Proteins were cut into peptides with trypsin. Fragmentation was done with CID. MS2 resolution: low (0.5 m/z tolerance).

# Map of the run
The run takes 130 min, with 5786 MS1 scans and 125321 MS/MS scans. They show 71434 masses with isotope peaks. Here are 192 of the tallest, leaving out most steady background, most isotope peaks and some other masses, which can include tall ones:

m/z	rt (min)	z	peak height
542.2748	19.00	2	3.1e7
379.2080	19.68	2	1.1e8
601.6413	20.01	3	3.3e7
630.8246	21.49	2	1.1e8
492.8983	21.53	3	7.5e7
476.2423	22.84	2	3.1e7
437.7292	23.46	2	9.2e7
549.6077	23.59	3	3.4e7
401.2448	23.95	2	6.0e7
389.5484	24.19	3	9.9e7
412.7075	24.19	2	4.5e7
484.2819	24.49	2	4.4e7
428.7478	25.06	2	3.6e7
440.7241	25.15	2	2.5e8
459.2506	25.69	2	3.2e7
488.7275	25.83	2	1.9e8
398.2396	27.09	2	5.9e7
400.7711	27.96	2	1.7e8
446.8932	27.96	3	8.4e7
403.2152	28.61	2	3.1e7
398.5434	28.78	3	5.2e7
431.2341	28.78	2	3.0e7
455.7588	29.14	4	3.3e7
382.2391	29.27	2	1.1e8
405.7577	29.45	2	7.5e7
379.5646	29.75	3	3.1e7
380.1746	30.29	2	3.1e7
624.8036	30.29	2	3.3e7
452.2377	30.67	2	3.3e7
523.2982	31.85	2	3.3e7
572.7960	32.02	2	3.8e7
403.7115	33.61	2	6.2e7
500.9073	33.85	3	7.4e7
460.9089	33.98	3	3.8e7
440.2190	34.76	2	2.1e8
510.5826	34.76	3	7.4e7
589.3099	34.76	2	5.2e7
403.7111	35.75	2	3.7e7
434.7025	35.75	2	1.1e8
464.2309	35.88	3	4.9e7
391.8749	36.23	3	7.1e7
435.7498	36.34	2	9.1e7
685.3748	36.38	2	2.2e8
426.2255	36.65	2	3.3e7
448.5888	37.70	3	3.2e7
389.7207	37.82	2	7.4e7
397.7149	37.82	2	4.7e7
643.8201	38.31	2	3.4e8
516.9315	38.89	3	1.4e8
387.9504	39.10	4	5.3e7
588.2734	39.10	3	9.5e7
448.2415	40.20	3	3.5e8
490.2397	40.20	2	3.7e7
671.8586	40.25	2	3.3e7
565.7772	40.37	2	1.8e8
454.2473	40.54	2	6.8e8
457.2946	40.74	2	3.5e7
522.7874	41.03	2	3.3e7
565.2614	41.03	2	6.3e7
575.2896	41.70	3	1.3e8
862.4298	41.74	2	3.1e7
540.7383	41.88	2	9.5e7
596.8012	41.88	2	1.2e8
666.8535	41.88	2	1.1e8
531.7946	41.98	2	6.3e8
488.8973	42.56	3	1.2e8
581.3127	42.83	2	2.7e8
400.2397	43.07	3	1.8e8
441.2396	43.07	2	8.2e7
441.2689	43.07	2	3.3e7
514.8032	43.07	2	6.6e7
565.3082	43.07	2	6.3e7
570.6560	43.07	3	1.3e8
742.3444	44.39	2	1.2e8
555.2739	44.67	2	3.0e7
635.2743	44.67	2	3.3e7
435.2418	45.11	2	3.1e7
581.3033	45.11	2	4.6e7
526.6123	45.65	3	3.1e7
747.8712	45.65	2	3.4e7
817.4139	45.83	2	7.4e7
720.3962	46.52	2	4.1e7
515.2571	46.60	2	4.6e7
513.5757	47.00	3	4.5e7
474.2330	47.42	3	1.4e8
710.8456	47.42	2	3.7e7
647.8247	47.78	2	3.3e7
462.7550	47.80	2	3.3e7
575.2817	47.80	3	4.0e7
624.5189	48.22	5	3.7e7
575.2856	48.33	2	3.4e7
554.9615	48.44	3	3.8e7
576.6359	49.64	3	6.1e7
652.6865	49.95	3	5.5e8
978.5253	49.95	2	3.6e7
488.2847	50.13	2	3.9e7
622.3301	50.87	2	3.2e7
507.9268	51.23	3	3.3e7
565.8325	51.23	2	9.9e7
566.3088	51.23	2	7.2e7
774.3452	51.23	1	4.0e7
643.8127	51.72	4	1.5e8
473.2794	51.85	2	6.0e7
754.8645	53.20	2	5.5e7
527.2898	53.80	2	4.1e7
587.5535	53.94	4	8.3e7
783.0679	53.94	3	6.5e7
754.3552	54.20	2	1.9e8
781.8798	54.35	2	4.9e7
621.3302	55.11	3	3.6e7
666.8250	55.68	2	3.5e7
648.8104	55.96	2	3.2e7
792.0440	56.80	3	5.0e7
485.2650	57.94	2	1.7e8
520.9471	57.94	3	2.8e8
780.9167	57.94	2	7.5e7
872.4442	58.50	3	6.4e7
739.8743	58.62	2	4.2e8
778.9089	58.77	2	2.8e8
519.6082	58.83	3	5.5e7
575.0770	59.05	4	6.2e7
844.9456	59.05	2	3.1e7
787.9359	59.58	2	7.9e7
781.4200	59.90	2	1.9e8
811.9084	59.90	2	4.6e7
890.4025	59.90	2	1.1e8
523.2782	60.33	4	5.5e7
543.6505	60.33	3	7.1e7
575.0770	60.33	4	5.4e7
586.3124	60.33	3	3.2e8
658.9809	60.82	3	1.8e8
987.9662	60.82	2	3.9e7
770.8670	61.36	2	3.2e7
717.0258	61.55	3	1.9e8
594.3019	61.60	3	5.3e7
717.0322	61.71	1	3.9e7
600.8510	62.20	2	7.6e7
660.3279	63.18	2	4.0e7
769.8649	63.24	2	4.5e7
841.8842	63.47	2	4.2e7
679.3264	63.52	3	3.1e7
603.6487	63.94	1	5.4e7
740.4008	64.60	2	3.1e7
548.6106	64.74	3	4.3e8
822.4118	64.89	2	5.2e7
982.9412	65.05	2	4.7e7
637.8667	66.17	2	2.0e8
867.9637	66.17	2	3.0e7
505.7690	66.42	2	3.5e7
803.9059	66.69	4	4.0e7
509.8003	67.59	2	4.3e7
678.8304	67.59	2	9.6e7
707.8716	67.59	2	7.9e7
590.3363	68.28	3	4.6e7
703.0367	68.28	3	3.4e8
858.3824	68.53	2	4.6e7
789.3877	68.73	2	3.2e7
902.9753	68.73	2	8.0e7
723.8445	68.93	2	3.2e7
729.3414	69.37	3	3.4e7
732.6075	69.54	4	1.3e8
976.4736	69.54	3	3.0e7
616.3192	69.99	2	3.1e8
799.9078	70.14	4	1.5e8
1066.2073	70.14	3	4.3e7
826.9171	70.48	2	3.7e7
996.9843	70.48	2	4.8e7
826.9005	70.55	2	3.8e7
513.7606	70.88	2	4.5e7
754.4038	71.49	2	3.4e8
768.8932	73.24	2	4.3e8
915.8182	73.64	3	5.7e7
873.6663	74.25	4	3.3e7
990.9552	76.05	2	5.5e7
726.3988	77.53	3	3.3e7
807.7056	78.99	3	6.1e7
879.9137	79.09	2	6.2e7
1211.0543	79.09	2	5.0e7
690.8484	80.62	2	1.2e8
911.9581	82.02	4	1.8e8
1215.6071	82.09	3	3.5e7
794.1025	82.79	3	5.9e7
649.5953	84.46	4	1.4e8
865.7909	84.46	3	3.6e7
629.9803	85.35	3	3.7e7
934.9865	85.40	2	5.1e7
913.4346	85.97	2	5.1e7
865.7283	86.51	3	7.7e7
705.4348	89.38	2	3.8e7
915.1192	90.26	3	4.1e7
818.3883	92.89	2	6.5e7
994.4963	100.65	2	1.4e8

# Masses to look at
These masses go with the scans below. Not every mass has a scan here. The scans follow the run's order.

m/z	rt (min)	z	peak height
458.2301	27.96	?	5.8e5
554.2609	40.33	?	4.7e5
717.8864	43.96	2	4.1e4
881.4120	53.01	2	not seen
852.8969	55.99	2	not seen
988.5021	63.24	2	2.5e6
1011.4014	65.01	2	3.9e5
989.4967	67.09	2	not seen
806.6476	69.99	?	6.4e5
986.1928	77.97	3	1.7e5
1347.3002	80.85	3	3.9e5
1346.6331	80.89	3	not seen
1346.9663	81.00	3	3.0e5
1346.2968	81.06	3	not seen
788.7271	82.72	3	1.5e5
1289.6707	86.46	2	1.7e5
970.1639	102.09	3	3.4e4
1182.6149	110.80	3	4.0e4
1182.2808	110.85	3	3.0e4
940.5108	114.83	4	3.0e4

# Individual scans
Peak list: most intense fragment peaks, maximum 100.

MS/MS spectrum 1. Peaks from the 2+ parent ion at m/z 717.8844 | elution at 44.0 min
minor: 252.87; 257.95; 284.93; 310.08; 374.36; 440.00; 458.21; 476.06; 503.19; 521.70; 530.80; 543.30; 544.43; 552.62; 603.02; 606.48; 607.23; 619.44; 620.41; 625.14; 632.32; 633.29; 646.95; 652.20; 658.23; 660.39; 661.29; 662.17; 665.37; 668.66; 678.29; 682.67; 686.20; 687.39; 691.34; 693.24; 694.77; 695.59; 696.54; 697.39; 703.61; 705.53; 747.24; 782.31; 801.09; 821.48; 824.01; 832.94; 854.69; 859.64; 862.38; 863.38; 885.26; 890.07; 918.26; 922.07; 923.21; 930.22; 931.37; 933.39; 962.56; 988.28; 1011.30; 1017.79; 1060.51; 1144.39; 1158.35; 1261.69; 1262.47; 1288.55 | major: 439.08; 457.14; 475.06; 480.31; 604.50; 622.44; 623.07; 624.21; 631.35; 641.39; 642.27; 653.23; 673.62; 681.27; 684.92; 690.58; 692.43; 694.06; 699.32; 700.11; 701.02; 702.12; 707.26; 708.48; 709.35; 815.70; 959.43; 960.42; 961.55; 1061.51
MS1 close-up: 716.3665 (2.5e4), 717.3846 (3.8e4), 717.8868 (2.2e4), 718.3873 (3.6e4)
Matched peaks: 310.08: y2 +YK, 862.38: y8, 959.43: y9 +P, 480.31: y9++, 1060.51: y10 +T, 1261.69: y12 +SN, 631.35: y12++, 475.06: b5, 782.31: b8 +PPI, 457.14: b5-H2O, 652.20: y6 or b7-NH3, 708.48: precursor-H2O++, 476.06: b5 iso1, 960.42: y9 iso1
Potential peptides: {"TASNTPPITGAIYK isolated at M+1": "secure"}

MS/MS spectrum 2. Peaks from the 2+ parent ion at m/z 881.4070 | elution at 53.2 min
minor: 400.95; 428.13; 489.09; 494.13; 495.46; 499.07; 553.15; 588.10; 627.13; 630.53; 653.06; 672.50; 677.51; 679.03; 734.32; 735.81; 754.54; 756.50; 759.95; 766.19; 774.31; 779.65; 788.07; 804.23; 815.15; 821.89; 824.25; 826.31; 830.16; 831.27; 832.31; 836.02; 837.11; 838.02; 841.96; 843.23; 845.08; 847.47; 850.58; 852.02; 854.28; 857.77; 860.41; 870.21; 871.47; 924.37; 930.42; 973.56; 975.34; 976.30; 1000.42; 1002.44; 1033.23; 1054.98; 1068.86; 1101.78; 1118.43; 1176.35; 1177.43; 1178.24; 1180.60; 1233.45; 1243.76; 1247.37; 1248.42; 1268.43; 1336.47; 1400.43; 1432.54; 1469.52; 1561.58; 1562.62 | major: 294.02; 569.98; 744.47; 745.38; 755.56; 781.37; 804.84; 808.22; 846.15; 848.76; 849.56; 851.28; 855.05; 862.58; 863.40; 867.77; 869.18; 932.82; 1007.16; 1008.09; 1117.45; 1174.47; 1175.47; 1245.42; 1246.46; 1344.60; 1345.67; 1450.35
Matched peaks: 294.02: y2 +FK, 494.13: y4 +TV, 744.47: y6 +SY, 1002.44: y8 +EE, 1117.45: y9 +D, 1174.47: y10 +G, 1245.42: y11 +A, 1344.60: y12 +V, 1561.58: y14 +GC(+57.02), 781.37: y14++, 1268.43: b12, 627.13: b7-H2O, 1000.42: b10-H2O, 588.10: b6 or y10++, 1118.43: y9 iso1, 1175.47: y10 iso1, 1246.46: y11 iso1, 1345.67: y12 iso1, 1562.62: y14 iso1
Potential peptides: {"TVGC(+57.02)VAGDEESYTVFK": "secure"}

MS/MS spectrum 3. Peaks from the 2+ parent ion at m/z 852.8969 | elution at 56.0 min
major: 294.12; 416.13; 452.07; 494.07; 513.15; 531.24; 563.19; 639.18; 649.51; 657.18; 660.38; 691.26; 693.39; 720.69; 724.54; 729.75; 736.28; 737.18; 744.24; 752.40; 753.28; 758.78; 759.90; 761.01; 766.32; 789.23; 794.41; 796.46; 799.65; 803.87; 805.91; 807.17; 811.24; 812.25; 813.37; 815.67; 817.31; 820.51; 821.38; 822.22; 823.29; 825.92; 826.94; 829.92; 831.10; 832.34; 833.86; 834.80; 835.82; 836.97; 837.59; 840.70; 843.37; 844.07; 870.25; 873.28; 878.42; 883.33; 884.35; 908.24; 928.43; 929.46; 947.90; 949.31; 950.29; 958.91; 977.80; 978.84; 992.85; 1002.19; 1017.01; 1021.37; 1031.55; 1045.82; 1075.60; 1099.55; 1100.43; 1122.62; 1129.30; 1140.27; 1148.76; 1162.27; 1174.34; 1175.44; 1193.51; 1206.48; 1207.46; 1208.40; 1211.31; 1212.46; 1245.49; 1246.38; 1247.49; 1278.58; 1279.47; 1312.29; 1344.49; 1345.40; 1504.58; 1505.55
Relative to scan 2, the neutral mass is about 57.02 Da lighter. The peaks in common include that scan's y2, y4, y6, y8, y10, y11 and y12. Shifted by that mass: scan 2's b12 to 1211.31, y14 to 1504.58.
Matched peaks: 294.12: y2 +FK, 494.07: y4 +TV, 657.18: y5 +Y, 744.24: y6 +S, 873.28: y7 +E, 1002.19: y8 +E, 1174.34: y10 +GD, 1245.49: y11 +A, 1344.49: y12 +V, 1504.58: y14 +GC, 531.24: b6, 1211.31: b12, 639.18: y5-H2O, 513.15: b6-H2O, 1175.44: y10 iso1, 1212.46: b12 iso1, 1246.38: y11 iso1, 1345.40: y12 iso1, 1505.55: y14 iso1
Potential peptides: {"TVGCVAGDEESYTVFK": "secure"}

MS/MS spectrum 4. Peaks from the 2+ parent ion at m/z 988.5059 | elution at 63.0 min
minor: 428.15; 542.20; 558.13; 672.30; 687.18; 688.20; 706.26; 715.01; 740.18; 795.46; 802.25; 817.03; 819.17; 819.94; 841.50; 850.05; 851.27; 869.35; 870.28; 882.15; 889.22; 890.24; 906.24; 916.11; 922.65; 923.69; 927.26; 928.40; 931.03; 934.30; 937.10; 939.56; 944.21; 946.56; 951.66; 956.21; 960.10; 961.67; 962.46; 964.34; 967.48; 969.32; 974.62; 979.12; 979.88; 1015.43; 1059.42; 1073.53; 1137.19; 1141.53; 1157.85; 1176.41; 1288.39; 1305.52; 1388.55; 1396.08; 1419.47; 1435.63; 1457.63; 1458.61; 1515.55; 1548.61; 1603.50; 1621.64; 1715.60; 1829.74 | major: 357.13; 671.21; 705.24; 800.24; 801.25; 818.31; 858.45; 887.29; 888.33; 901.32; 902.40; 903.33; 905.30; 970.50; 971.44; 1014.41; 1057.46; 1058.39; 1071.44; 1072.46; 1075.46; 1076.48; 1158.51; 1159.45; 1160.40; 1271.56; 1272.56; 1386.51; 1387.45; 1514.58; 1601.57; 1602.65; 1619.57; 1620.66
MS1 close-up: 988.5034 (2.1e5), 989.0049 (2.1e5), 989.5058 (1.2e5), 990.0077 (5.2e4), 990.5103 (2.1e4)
Matched peaks: 357.13: y3 +PLK, 428.15: y4 +A, 542.20: y5 +N, 671.21: y6 +E, 901.32: y8 +TE, 1014.41: y9 +I, 1071.44: y10 +G, 1158.51: y11 +S, 1271.56: y12 +L, 1386.51: y13 +D, 1457.63: y14 +A, 1514.58: y15 +G, 858.45: y17++ +NS, 705.24: b7, 818.31: b8 +L, 905.30: b9 +S, 962.46: b10 +G, 1075.46: b11 +I, 1176.41: b12 +T, 1305.52: b13 +E, 1548.61: b15 +EN, 1619.57: b16 +A, 1829.74: b18 +PL, 1141.53: y11-NH3, 687.18: b7-H2O, 688.20: b7-NH3, 887.29: b9-H2O, 888.33: b9-NH3, 1057.46: b11-H2O, 1058.39: b11-NH3, 1288.39: b13-NH3, 934.30: a10, 800.24: b8-H2O or y7, 801.25: b8-NH3 or y16++, 1601.57: b16-H2O or y16, 672.30: y6 iso1, 706.26: b7 iso1, 819.17: b8 iso1, 889.22: b9-NH3 iso1, 902.40: y8 iso1, 906.24: b9 iso1, 1015.43: y9 iso1, 1059.42: b11-NH3 iso1, 1072.46: y10 iso1, 1076.48: b11 iso1, 1159.45: y11 iso1, 1272.56: y12 iso1, 1387.45: y13 iso1, 1458.61: y14 iso1, 1515.55: y15 iso1, 1620.66: b16 iso1
Potential peptides: {"IFNSGADLSGITEENAPLK": "secure"}

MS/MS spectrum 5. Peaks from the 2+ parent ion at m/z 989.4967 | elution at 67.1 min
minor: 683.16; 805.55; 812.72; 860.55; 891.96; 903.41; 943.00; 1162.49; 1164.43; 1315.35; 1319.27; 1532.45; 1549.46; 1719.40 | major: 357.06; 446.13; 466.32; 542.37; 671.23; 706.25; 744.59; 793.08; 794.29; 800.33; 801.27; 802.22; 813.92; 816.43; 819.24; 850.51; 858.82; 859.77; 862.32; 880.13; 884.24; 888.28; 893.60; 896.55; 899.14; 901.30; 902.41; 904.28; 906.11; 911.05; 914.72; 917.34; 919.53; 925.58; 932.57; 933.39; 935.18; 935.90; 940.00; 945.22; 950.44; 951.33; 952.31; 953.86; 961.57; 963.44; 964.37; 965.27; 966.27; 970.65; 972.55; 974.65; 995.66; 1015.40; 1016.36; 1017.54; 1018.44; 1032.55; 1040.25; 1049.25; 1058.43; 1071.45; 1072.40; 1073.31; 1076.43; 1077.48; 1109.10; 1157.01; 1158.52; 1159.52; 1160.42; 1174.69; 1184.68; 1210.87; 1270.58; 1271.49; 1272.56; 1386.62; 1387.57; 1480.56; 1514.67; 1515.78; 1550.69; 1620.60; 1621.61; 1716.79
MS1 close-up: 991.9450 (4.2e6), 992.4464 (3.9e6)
Matched peaks: 357.06: y3 +PLK, 542.37: y5 +NA, 671.23: y6 +E, 800.33: y7 +E, 901.30: y8 +T, 1071.45: y10 +GI, 1158.52: y11 +S, 1271.49: y12 +L, 1386.62: y13 +D, 1514.67: y15 +GA, 1716.79: y17 +N(+0.98)S, 858.82: y17++, 932.57: y18++ +F, 706.25: b7, 819.24: b8 +L, 963.44: b10 +SG, 1076.43: b11 +I, 1620.60: b16, 446.13: b4-NH3, 801.27: b8-H2O, 888.28: b9-H2O, 1058.43: b11-H2O, 902.41: y8 iso1, 1072.40: y10 iso1, 1159.52: y11 iso1, 1387.57: y13 iso1, 1515.78: y15 iso1, 1621.61: b16 iso1
Potential peptides: {"IFN(+0.98)SGADLSGITEENAPLK isolated at M+1": "probable"}

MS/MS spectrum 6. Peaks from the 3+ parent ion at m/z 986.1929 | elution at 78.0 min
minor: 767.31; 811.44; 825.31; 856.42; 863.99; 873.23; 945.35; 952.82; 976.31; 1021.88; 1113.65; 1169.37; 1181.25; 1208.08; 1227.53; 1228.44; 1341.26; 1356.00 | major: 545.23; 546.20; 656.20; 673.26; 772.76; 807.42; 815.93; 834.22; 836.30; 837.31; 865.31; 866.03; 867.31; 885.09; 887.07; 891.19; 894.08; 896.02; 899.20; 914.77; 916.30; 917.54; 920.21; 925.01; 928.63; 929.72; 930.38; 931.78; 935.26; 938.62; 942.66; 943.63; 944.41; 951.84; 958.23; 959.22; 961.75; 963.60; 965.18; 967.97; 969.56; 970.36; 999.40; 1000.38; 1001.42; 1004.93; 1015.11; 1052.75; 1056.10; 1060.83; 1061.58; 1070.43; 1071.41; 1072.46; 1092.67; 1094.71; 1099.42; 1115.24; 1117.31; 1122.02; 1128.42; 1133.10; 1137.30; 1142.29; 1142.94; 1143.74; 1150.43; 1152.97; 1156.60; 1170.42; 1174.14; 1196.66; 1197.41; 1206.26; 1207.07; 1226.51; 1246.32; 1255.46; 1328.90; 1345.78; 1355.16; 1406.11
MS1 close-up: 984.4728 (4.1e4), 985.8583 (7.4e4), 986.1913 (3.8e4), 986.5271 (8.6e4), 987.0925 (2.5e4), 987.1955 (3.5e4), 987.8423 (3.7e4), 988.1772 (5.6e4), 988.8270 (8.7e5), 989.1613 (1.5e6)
Matched peaks: 545.23: y5, 673.26: y6 +Q, 836.30: y7 +Y, 999.40: y8 +Y, 1070.43: y9 +A, 1226.51: y11 +GV, 894.08: b17++, 943.63: b18++ +V, 1060.83: b20++ +AY, 1142.29: b21++ +Y, 1206.26: b22++ +Q, 1355.16: b25++ +PSL, 1099.42: b11-H2O, 546.20: y5 iso1, 837.31: y7 iso1, 1000.38: y8 iso1, 1071.41: y9 iso1, 1227.53: y11 iso1
Potential peptides: {"AITETAHPPQAWILVTGVAYYQPSLTK isolated at M+1": "probable"}

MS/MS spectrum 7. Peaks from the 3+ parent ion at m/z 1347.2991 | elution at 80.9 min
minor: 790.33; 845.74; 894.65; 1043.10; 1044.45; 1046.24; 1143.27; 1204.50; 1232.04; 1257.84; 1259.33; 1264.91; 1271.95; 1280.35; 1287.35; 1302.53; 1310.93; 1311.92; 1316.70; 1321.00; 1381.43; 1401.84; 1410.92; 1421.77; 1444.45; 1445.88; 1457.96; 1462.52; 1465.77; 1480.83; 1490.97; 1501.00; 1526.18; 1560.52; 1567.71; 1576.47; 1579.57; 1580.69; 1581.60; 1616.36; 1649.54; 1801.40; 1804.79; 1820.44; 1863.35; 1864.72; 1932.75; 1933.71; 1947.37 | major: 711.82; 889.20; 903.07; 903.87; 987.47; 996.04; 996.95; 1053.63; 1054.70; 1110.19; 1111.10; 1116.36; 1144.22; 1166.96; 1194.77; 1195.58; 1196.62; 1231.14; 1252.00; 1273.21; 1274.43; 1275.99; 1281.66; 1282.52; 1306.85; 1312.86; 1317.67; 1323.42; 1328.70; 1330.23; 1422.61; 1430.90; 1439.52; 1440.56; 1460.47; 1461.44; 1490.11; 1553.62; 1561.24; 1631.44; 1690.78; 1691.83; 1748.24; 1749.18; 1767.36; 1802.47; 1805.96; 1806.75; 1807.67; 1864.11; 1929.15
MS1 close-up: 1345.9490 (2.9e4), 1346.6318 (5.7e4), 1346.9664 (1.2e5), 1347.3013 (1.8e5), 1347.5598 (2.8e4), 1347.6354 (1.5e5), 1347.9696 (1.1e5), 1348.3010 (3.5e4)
Matched peaks: 1204.50: y11, 1422.61: y13 +FA, 1805.96: y17, 1053.63: y19++ +DW, 1110.19: y20++ +L, 1195.58: y22++ +GL, 1231.14: y23++ +A, 1281.66: y24++ +T, 1439.52: y27++ +GQM, 1490.11: y28++ +T, 1806.75: y33++, 1579.57: b14, 1933.71: b18, 1259.33: b23++, 1576.47: b29++, 1748.24: b32++ +TLE, 1044.45: b9-NH3, 1460.47: b13-H2O, 1767.36: b33-H2O++, 1690.78: y16-H2O or b16-NH3, 1947.37: b36++ or y36-H2O++, 1461.44: b13-H2O iso1
Potential peptides: {"QAIDDDC(+57.02)N(+0.98)QTGQMTAGLLDWPQGTFASQ(+0.98)VTLEGDKVK": "outside chance", "QAIDDDC(+57.02)NQTGQMTAGLLDWPQ(+0.98)GTFASQVTLEGDKVK isolated at M+1": "outside chance", "QAIDDDC(+57.02)NQ(+0.98)TGQMTAGLLDWPQGTFASQ(+0.98)VTLEGDKVK": "outside chance", "Q(+0.98)AIDDDC(+57.02)NQTGQMTAGLLDWPQGTFASQ(+0.98)VTLEGDKVK": "outside chance"}

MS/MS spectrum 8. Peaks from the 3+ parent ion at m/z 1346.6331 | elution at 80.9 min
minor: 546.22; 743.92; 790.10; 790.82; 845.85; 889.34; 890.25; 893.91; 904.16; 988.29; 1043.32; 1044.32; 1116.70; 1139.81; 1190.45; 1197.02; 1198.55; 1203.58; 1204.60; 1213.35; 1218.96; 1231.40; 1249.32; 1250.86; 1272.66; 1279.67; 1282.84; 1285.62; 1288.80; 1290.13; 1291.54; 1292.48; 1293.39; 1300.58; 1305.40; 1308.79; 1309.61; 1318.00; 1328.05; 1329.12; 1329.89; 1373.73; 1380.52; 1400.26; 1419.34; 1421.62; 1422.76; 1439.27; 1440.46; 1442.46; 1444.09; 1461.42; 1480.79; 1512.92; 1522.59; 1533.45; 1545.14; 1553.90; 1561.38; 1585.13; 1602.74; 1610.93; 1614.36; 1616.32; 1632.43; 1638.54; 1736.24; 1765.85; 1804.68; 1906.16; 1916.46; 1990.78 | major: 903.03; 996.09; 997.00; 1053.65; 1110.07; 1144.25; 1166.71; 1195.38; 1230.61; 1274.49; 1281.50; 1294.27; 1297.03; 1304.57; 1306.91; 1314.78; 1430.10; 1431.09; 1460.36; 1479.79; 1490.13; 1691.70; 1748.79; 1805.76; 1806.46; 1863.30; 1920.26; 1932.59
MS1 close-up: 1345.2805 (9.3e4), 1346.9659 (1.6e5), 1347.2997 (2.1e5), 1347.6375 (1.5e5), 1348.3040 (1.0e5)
Matched peaks: 546.22: y5, 1116.70: y10, 1203.58: y11 +S, 1421.62: y13 +FA, 903.03: y17++, 996.09: y18++ +W, 1053.65: y19++ +D, 1110.07: y20++ +L, 1166.71: y21++ +L, 1195.38: y22++ +G, 1281.50: y24++ +TA, 1439.27: y27++ +GQM, 1490.13: y28++ +T, 1553.90: y29++ +Q, 1610.93: y30++ +N, 1748.79: y32++ +DC(+57.02), 1805.76: y33++ +D, 1863.30: y34++ +D, 1920.26: y35++ +I, 1272.66: y24-NH3++ or y24-H2O++, 1274.49: y12 or y35-H2O+++, 1204.60: y11 iso1, 1422.76: y13 iso1
Potential peptides: {"QAIDDDC(+57.02)NQTGQMTAGLLDWPQGTFASQVTLEGDKVK": "secure"}

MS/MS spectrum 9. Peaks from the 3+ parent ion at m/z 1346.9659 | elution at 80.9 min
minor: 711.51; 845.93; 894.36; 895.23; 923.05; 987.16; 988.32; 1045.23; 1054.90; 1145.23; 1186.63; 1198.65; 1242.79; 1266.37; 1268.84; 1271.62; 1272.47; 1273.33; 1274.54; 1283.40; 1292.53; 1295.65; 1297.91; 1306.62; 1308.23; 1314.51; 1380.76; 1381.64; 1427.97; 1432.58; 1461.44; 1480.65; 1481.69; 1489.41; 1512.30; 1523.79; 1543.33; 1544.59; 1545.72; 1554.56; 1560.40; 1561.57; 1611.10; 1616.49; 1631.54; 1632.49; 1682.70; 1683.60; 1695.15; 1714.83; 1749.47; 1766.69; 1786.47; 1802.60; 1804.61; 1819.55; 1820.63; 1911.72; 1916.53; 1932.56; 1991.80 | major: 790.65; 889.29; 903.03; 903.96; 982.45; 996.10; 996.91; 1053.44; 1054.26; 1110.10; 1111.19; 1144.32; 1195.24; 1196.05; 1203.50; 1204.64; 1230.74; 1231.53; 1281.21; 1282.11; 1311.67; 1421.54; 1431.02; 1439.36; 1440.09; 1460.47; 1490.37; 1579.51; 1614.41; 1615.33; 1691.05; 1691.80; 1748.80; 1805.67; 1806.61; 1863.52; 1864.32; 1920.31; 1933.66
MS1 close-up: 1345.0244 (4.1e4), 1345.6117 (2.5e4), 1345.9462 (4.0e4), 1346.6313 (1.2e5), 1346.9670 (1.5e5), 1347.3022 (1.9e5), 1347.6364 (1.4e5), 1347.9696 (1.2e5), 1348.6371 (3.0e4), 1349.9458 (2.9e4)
Matched peaks: 889.29: y8, 988.32: y9 +V, 1203.50: y11 +SQ, 1421.54: y13 +FA, 711.51: y13++, 790.65: y15++ +GT, 903.03: y17++ +PQ, 996.10: y18++ +W, 1053.44: y19++ +D, 1110.10: y20++ +L, 1195.24: y22++ +GL, 1230.74: y23++ +A, 1281.21: y24++ +T, 1439.36: y27++ +GQM, 1611.10: y30++ +NQT, 1691.05: y31++ +C(+57.02), 1748.80: y32++ +D, 1805.67: y33++ +D, 1863.52: y34++ +D, 1920.31: y35++ +I, 1460.47: b13-NH3, 1561.57: b14-NH3, 1274.54: y12 or y35-H2O+++, 1461.44: b13-NH3 iso1
Potential peptides: {"QAIDDDC(+57.02)NQTGQMTAGLLDWPQGTFASQVTLEGDKVK isolated at M+1": "outside chance", "Q(+0.98)AIDDDC(+57.02)NQTGQMTAGLLDWPQGTFASQVTLEGDKVK": "outside chance", "QAIDDDC(+57.02)NQTGQ(+0.98)MTAGLLDWPQGTFASQVTLEGDKVK": "outside chance", "QAIDDDC(+57.02)NQ(+0.98)TGQMTAGLLDWPQGTFASQVTLEGDKVK": "outside chance"}

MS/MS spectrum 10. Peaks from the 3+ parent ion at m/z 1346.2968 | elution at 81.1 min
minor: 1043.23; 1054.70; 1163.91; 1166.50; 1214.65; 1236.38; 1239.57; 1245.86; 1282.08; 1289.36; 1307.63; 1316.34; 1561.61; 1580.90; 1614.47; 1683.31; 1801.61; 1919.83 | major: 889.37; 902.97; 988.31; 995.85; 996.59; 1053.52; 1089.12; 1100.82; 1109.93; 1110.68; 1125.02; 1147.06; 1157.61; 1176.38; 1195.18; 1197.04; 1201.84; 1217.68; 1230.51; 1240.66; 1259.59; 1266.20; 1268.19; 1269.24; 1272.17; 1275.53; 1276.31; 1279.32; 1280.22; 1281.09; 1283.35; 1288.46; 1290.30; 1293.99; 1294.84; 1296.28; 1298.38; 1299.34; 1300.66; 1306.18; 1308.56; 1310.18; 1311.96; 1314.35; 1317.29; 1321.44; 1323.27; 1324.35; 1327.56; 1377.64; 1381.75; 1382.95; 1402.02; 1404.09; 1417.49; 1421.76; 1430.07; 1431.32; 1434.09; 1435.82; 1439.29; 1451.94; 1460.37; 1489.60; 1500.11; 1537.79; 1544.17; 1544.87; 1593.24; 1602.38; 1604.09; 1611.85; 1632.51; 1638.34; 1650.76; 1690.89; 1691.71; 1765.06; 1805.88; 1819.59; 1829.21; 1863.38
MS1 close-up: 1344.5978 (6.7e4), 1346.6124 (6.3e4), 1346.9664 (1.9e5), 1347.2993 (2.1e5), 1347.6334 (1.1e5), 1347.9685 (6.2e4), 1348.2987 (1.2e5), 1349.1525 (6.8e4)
Compared with scan 8, this peptide measures about 1.01 Da lighter. Recurring here: scan 8's y13, y17++, y18++, y19++, y20++, y22++ and y24++.
Matched peaks: 889.37: y8, 1421.76: y13, 902.97: y17++, 995.85: y18++ +W, 1053.52: y19++ +D, 1109.93: y20++ +L, 1195.18: y22++ +GL, 1281.09: y24++ +TA, 1043.23: b9, 1308.56: b24++
Potential peptides: {"(-17.03)-QAIDDDC(+57.02)NQTGQM(+15.99)TAGLLDWPQGTFASQVTLEGDKVK": "probable"}

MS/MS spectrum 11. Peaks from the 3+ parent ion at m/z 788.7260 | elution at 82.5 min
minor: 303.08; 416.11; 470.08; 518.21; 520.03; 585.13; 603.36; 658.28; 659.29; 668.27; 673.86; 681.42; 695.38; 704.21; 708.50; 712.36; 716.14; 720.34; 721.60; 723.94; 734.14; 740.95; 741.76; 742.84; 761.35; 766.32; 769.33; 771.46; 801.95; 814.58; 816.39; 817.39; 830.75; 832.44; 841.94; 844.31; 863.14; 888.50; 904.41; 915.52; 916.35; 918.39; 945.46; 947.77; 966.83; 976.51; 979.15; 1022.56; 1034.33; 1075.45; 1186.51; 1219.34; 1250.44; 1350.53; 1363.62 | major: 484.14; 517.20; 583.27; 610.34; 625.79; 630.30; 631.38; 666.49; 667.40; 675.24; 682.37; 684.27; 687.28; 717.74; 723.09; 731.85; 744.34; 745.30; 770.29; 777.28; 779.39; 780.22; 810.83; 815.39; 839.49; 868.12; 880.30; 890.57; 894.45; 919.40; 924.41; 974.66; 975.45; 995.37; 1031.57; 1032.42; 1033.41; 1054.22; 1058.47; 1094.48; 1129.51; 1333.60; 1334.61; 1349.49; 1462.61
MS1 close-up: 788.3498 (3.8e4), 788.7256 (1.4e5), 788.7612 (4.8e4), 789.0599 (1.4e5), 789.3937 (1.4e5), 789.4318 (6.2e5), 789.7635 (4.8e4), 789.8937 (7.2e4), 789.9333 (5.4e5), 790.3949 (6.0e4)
Matched peaks: 303.08: y3 +GAR, 416.11: y4 +L, 517.20: y5 +T, 630.30: y6 +L, 687.28: y7 +G, 744.34: y8 +G, 815.39: y9 +A, 918.39: y10 +C, 975.45: y11 +G, 1032.42: y12 +G, 841.94: y17++, 890.57: y18++ +P, 947.77: y19++ +D, 1054.22: y21++ +PD, 470.08: b4, 585.13: b5 +D, 1219.34: b10, 610.34: b10++, 695.38: b12++ +IG, 810.83: b15++ +GCA, 839.49: b16++ +G, 868.12: b17++ +G, 924.41: b18++ +L, 1031.57: b20++ +TL, 777.28: b7-H2O, 766.32: b14-H2O++, 801.95: b15-H2O++, 915.52: b18-H2O++, 1022.56: b20-H2O++, 745.30: y8 iso1, 816.39: y9 iso1, 976.51: y11 iso1, 1033.41: y12 iso1
Potential peptides: {"EKPDDPLNYFIGGCAGGLTLGAR": "secure"}

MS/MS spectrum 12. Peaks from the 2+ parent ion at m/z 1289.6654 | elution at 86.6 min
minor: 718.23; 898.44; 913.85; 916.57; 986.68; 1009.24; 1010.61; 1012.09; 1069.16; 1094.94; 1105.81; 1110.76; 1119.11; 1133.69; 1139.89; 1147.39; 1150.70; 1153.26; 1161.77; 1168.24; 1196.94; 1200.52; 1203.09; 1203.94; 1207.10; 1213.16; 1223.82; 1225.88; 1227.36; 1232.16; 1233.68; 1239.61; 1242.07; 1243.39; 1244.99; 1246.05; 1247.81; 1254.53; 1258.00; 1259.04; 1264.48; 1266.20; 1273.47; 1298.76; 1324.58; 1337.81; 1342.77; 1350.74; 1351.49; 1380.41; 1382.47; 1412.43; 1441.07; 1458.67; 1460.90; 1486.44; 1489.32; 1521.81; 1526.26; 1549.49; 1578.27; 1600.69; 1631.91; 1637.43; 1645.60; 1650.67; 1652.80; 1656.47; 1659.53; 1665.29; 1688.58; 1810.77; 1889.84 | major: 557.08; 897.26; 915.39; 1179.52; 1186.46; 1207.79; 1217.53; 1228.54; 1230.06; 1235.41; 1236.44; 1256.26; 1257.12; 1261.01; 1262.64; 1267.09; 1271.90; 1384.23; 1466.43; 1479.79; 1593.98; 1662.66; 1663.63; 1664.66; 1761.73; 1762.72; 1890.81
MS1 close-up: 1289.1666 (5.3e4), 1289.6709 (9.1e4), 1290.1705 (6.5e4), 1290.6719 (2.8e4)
Matched peaks: 1009.24: y9, 1179.52: y11 +GL, 1236.44: y12 +G, 1662.66: y16, 1761.73: y17 +V, 1889.84: y18 +Q, 915.39: b9, 1228.54: b12 +PSE, 1645.60: y16-NH3, 557.08: b6-H2O, 897.26: b9-H2O, 1324.58: b13-NH3, 1200.52: a12, 916.57: b9 iso1, 1663.63: y16 iso1, 1762.72: y17 iso1, 1890.81: y18 iso1
Potential peptides: {"ELGAFGLQVPSELGGLGLSNTQYAR isolated at M+1": "outside chance"}

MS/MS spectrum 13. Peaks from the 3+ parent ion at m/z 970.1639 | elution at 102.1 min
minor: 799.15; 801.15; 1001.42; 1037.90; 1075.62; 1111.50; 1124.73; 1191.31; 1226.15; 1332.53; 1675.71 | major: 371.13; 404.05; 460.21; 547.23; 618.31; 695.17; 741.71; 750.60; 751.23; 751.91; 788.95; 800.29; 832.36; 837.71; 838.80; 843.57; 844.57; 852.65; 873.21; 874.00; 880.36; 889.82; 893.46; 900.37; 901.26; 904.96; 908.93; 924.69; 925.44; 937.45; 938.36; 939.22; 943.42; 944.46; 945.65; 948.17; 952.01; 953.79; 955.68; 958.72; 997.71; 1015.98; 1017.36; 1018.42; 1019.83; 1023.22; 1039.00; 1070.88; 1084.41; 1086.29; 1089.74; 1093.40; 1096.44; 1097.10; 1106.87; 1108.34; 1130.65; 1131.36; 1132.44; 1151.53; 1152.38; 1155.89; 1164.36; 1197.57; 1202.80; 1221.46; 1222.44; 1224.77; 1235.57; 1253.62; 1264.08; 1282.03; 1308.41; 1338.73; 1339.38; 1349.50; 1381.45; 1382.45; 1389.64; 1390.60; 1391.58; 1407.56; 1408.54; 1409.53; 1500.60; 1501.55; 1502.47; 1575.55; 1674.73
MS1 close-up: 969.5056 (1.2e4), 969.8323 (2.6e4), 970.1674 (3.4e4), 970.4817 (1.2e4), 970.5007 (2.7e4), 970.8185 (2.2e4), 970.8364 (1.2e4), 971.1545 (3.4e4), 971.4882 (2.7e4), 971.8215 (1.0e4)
Matched peaks: 460.21: y4, 547.23: y5 +S, 832.36: y8 +N(+0.98)GI, 1017.36: y10 +GQ, 1130.65: y11 +L, 1500.60: y14 +PC(+57.02)I, 751.23: y14++, 800.29: y15++ +V, 900.37: y17++ +LS, 1202.80: y22++, 618.31: b6, 1108.34: b10, 1221.46: b11 +L, 1308.41: b12 +S, 1407.56: b13 +V, 1124.73: b21++, 1224.77: b23++ +IS, 1282.03: b24++ +D, 943.42: b9-H2O or y9-NH3, 1222.44: b11 iso1, 1408.54: b13 iso1, 1501.55: y14 iso1
Potential peptides: {"GLYGINEDVFLSVPC(+57.02)ILGQN(+0.98)GISDVVK isolated at M+1": "probable"}

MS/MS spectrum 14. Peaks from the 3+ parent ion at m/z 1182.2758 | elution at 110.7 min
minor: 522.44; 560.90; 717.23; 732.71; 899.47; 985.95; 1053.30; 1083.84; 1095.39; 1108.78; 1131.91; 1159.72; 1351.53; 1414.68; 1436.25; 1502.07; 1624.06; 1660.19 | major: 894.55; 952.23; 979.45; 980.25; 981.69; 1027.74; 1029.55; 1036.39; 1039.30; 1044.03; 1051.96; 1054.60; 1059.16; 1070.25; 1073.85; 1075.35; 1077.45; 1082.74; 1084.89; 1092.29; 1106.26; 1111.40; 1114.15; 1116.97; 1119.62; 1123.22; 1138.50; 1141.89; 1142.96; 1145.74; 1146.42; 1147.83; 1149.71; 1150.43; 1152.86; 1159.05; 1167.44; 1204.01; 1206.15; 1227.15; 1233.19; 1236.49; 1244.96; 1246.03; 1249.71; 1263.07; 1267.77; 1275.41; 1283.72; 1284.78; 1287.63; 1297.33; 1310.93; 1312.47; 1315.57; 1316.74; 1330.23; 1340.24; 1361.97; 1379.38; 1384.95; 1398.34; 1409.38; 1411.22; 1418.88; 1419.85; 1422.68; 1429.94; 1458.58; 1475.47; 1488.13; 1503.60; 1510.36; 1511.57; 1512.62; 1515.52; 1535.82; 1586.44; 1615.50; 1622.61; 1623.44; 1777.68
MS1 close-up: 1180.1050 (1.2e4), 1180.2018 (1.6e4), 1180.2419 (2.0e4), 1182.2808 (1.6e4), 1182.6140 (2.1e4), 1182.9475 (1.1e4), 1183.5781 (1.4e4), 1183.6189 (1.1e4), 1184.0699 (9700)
Matched peaks: 522.44: y4, 979.45: y8, 1149.71: y10 +AV, 1236.49: y11 +S, 894.55: y16++, 980.25: y18++ +GN, 1073.85: y20++ +GM, 1147.83: y21++ +F, 1204.01: y22++ +L, 1310.93: y24++ +NV, 1418.88: y26++ +SE, 1475.47: y27++ +L, 1623.44: y30++ +PQA, 1082.74: y30+++, 1106.26: y31+++ +A, 1138.50: b11, 1283.72: b25++
Potential peptides: {"VEAPQALSENVLFGMGNPLLDISAVVDKDFLDK": "secure"}

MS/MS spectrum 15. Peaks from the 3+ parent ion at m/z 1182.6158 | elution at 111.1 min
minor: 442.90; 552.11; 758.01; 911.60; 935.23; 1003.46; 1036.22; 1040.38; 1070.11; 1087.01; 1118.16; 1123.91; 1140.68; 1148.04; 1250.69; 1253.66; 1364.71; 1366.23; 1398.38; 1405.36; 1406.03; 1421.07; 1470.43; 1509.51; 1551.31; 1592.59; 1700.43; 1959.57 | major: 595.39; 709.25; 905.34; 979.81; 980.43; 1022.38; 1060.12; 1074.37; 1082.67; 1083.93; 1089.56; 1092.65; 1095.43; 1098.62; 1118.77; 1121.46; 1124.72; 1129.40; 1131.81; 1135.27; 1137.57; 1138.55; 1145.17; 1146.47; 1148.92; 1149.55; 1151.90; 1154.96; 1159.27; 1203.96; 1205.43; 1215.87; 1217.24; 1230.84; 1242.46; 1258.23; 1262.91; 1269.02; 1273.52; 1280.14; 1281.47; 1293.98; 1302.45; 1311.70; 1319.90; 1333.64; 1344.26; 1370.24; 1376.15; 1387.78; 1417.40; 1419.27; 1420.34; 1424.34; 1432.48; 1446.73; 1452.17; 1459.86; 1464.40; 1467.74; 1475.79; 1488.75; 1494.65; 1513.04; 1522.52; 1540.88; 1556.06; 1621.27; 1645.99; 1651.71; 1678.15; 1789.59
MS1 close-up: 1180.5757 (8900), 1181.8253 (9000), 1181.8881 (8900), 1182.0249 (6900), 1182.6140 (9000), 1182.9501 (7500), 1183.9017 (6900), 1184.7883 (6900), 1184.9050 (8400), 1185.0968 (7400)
Compared with scan 14, the neutral mass is about 1.02 Da heavier. The peaks in common include that scan's y10, y18++, y21++, y26++ and y27++.
Matched peaks: 1149.55: y10, 980.43: y18++, 1148.04: y21++ +FGM, 1376.15: y25++, 1419.27: y26++ +S, 1475.79: y27++ +L, 709.25: b7, 1333.64: b26++, 1513.04: b29++ +DKD, 1700.43: b32++ +FLD, 1022.38: b10-NH3, 1121.46: b11-NH3
Potential peptides: {"VEAPQALSENVLFGMGN(+0.98)PLLDISAVVDKDFLDK": "uncertain", "VEAPQALSEN(+0.98)VLFGMGNPLLDISAVVDKDFLDK": "outside chance"}

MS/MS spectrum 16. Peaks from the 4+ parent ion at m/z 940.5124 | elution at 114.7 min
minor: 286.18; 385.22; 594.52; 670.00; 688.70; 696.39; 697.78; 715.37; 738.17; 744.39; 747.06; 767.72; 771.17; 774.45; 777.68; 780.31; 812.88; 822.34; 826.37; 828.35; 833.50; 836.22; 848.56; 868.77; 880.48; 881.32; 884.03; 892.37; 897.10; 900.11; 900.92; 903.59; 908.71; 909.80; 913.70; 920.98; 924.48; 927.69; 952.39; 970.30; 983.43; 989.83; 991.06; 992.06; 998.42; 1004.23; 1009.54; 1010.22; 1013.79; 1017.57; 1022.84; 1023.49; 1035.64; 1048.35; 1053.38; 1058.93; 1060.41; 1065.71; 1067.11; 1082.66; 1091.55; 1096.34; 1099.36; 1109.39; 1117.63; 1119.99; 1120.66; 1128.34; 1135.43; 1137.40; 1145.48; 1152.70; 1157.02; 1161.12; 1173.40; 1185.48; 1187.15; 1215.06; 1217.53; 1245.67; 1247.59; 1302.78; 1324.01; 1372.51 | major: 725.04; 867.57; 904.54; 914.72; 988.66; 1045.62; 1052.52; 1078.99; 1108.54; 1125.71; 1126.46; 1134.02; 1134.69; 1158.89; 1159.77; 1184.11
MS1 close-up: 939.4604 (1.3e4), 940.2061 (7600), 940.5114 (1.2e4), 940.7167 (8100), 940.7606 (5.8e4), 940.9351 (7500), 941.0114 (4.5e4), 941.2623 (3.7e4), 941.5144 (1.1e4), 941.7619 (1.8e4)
Matched peaks: 904.54: y7, 725.04: y13++, 867.57: y15++ +WV, 924.48: y16++ +I, 988.66: y17++ +E, 1052.52: y18++ +Q, 1134.02: y19++ +Y, 1184.11: y20++ +V, 1125.71: y28+++, 1158.89: y29+++ +V, 286.18: b2 +VW, 385.22: b3 +V
Potential peptides: {"VWVPMKPYYTQVYQEIWVGVGLMSLIVYKIR": "probable"}

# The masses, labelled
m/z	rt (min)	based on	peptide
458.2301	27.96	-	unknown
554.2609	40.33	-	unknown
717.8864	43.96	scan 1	TASNTPPITGAIYK isolated at M+1
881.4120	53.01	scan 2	TVGC(+57.02)VAGDEESYTVFK
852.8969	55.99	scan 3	TVGCVAGDEESYTVFK
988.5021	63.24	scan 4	IFNSGADLSGITEENAPLK
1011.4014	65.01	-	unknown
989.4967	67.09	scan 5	IFN(+0.98)SGADLSGITEENAPLK isolated at M+1
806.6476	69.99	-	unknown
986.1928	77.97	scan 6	AITETAHPPQAWILVTGVAYYQPSLTK isolated at M+1
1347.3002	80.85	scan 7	QAIDDDC(+57.02)N(+0.98)QTGQMTAGLLDWPQGTFASQ(+0.98)VTLEGDKVK (only a guess)
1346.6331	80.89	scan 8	QAIDDDC(+57.02)NQTGQMTAGLLDWPQGTFASQVTLEGDKVK
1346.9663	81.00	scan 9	QAIDDDC(+57.02)NQTGQMTAGLLDWPQGTFASQVTLEGDKVK isolated at M+1 (only a guess)
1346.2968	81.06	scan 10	(-17.03)-QAIDDDC(+57.02)NQTGQM(+15.99)TAGLLDWPQGTFASQVTLEGDKVK
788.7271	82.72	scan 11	EKPDDPLNYFIGGCAGGLTLGAR
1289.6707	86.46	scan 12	ELGAFGLQVPSELGGLGLSNTQYAR isolated at M+1 (only a guess)
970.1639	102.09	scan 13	GLYGINEDVFLSVPC(+57.02)ILGQN(+0.98)GISDVVK isolated at M+1
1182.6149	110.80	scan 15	VEAPQALSENVLFGMGN(+0.98)PLLDISAVVDKDFLDK (uncertain)
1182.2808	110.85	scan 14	VEAPQALSENVLFGMGNPLLDISAVVDKDFLDK
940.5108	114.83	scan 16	VWVPMKPYYTQVYQEIWVGVGLMSLIVYKIR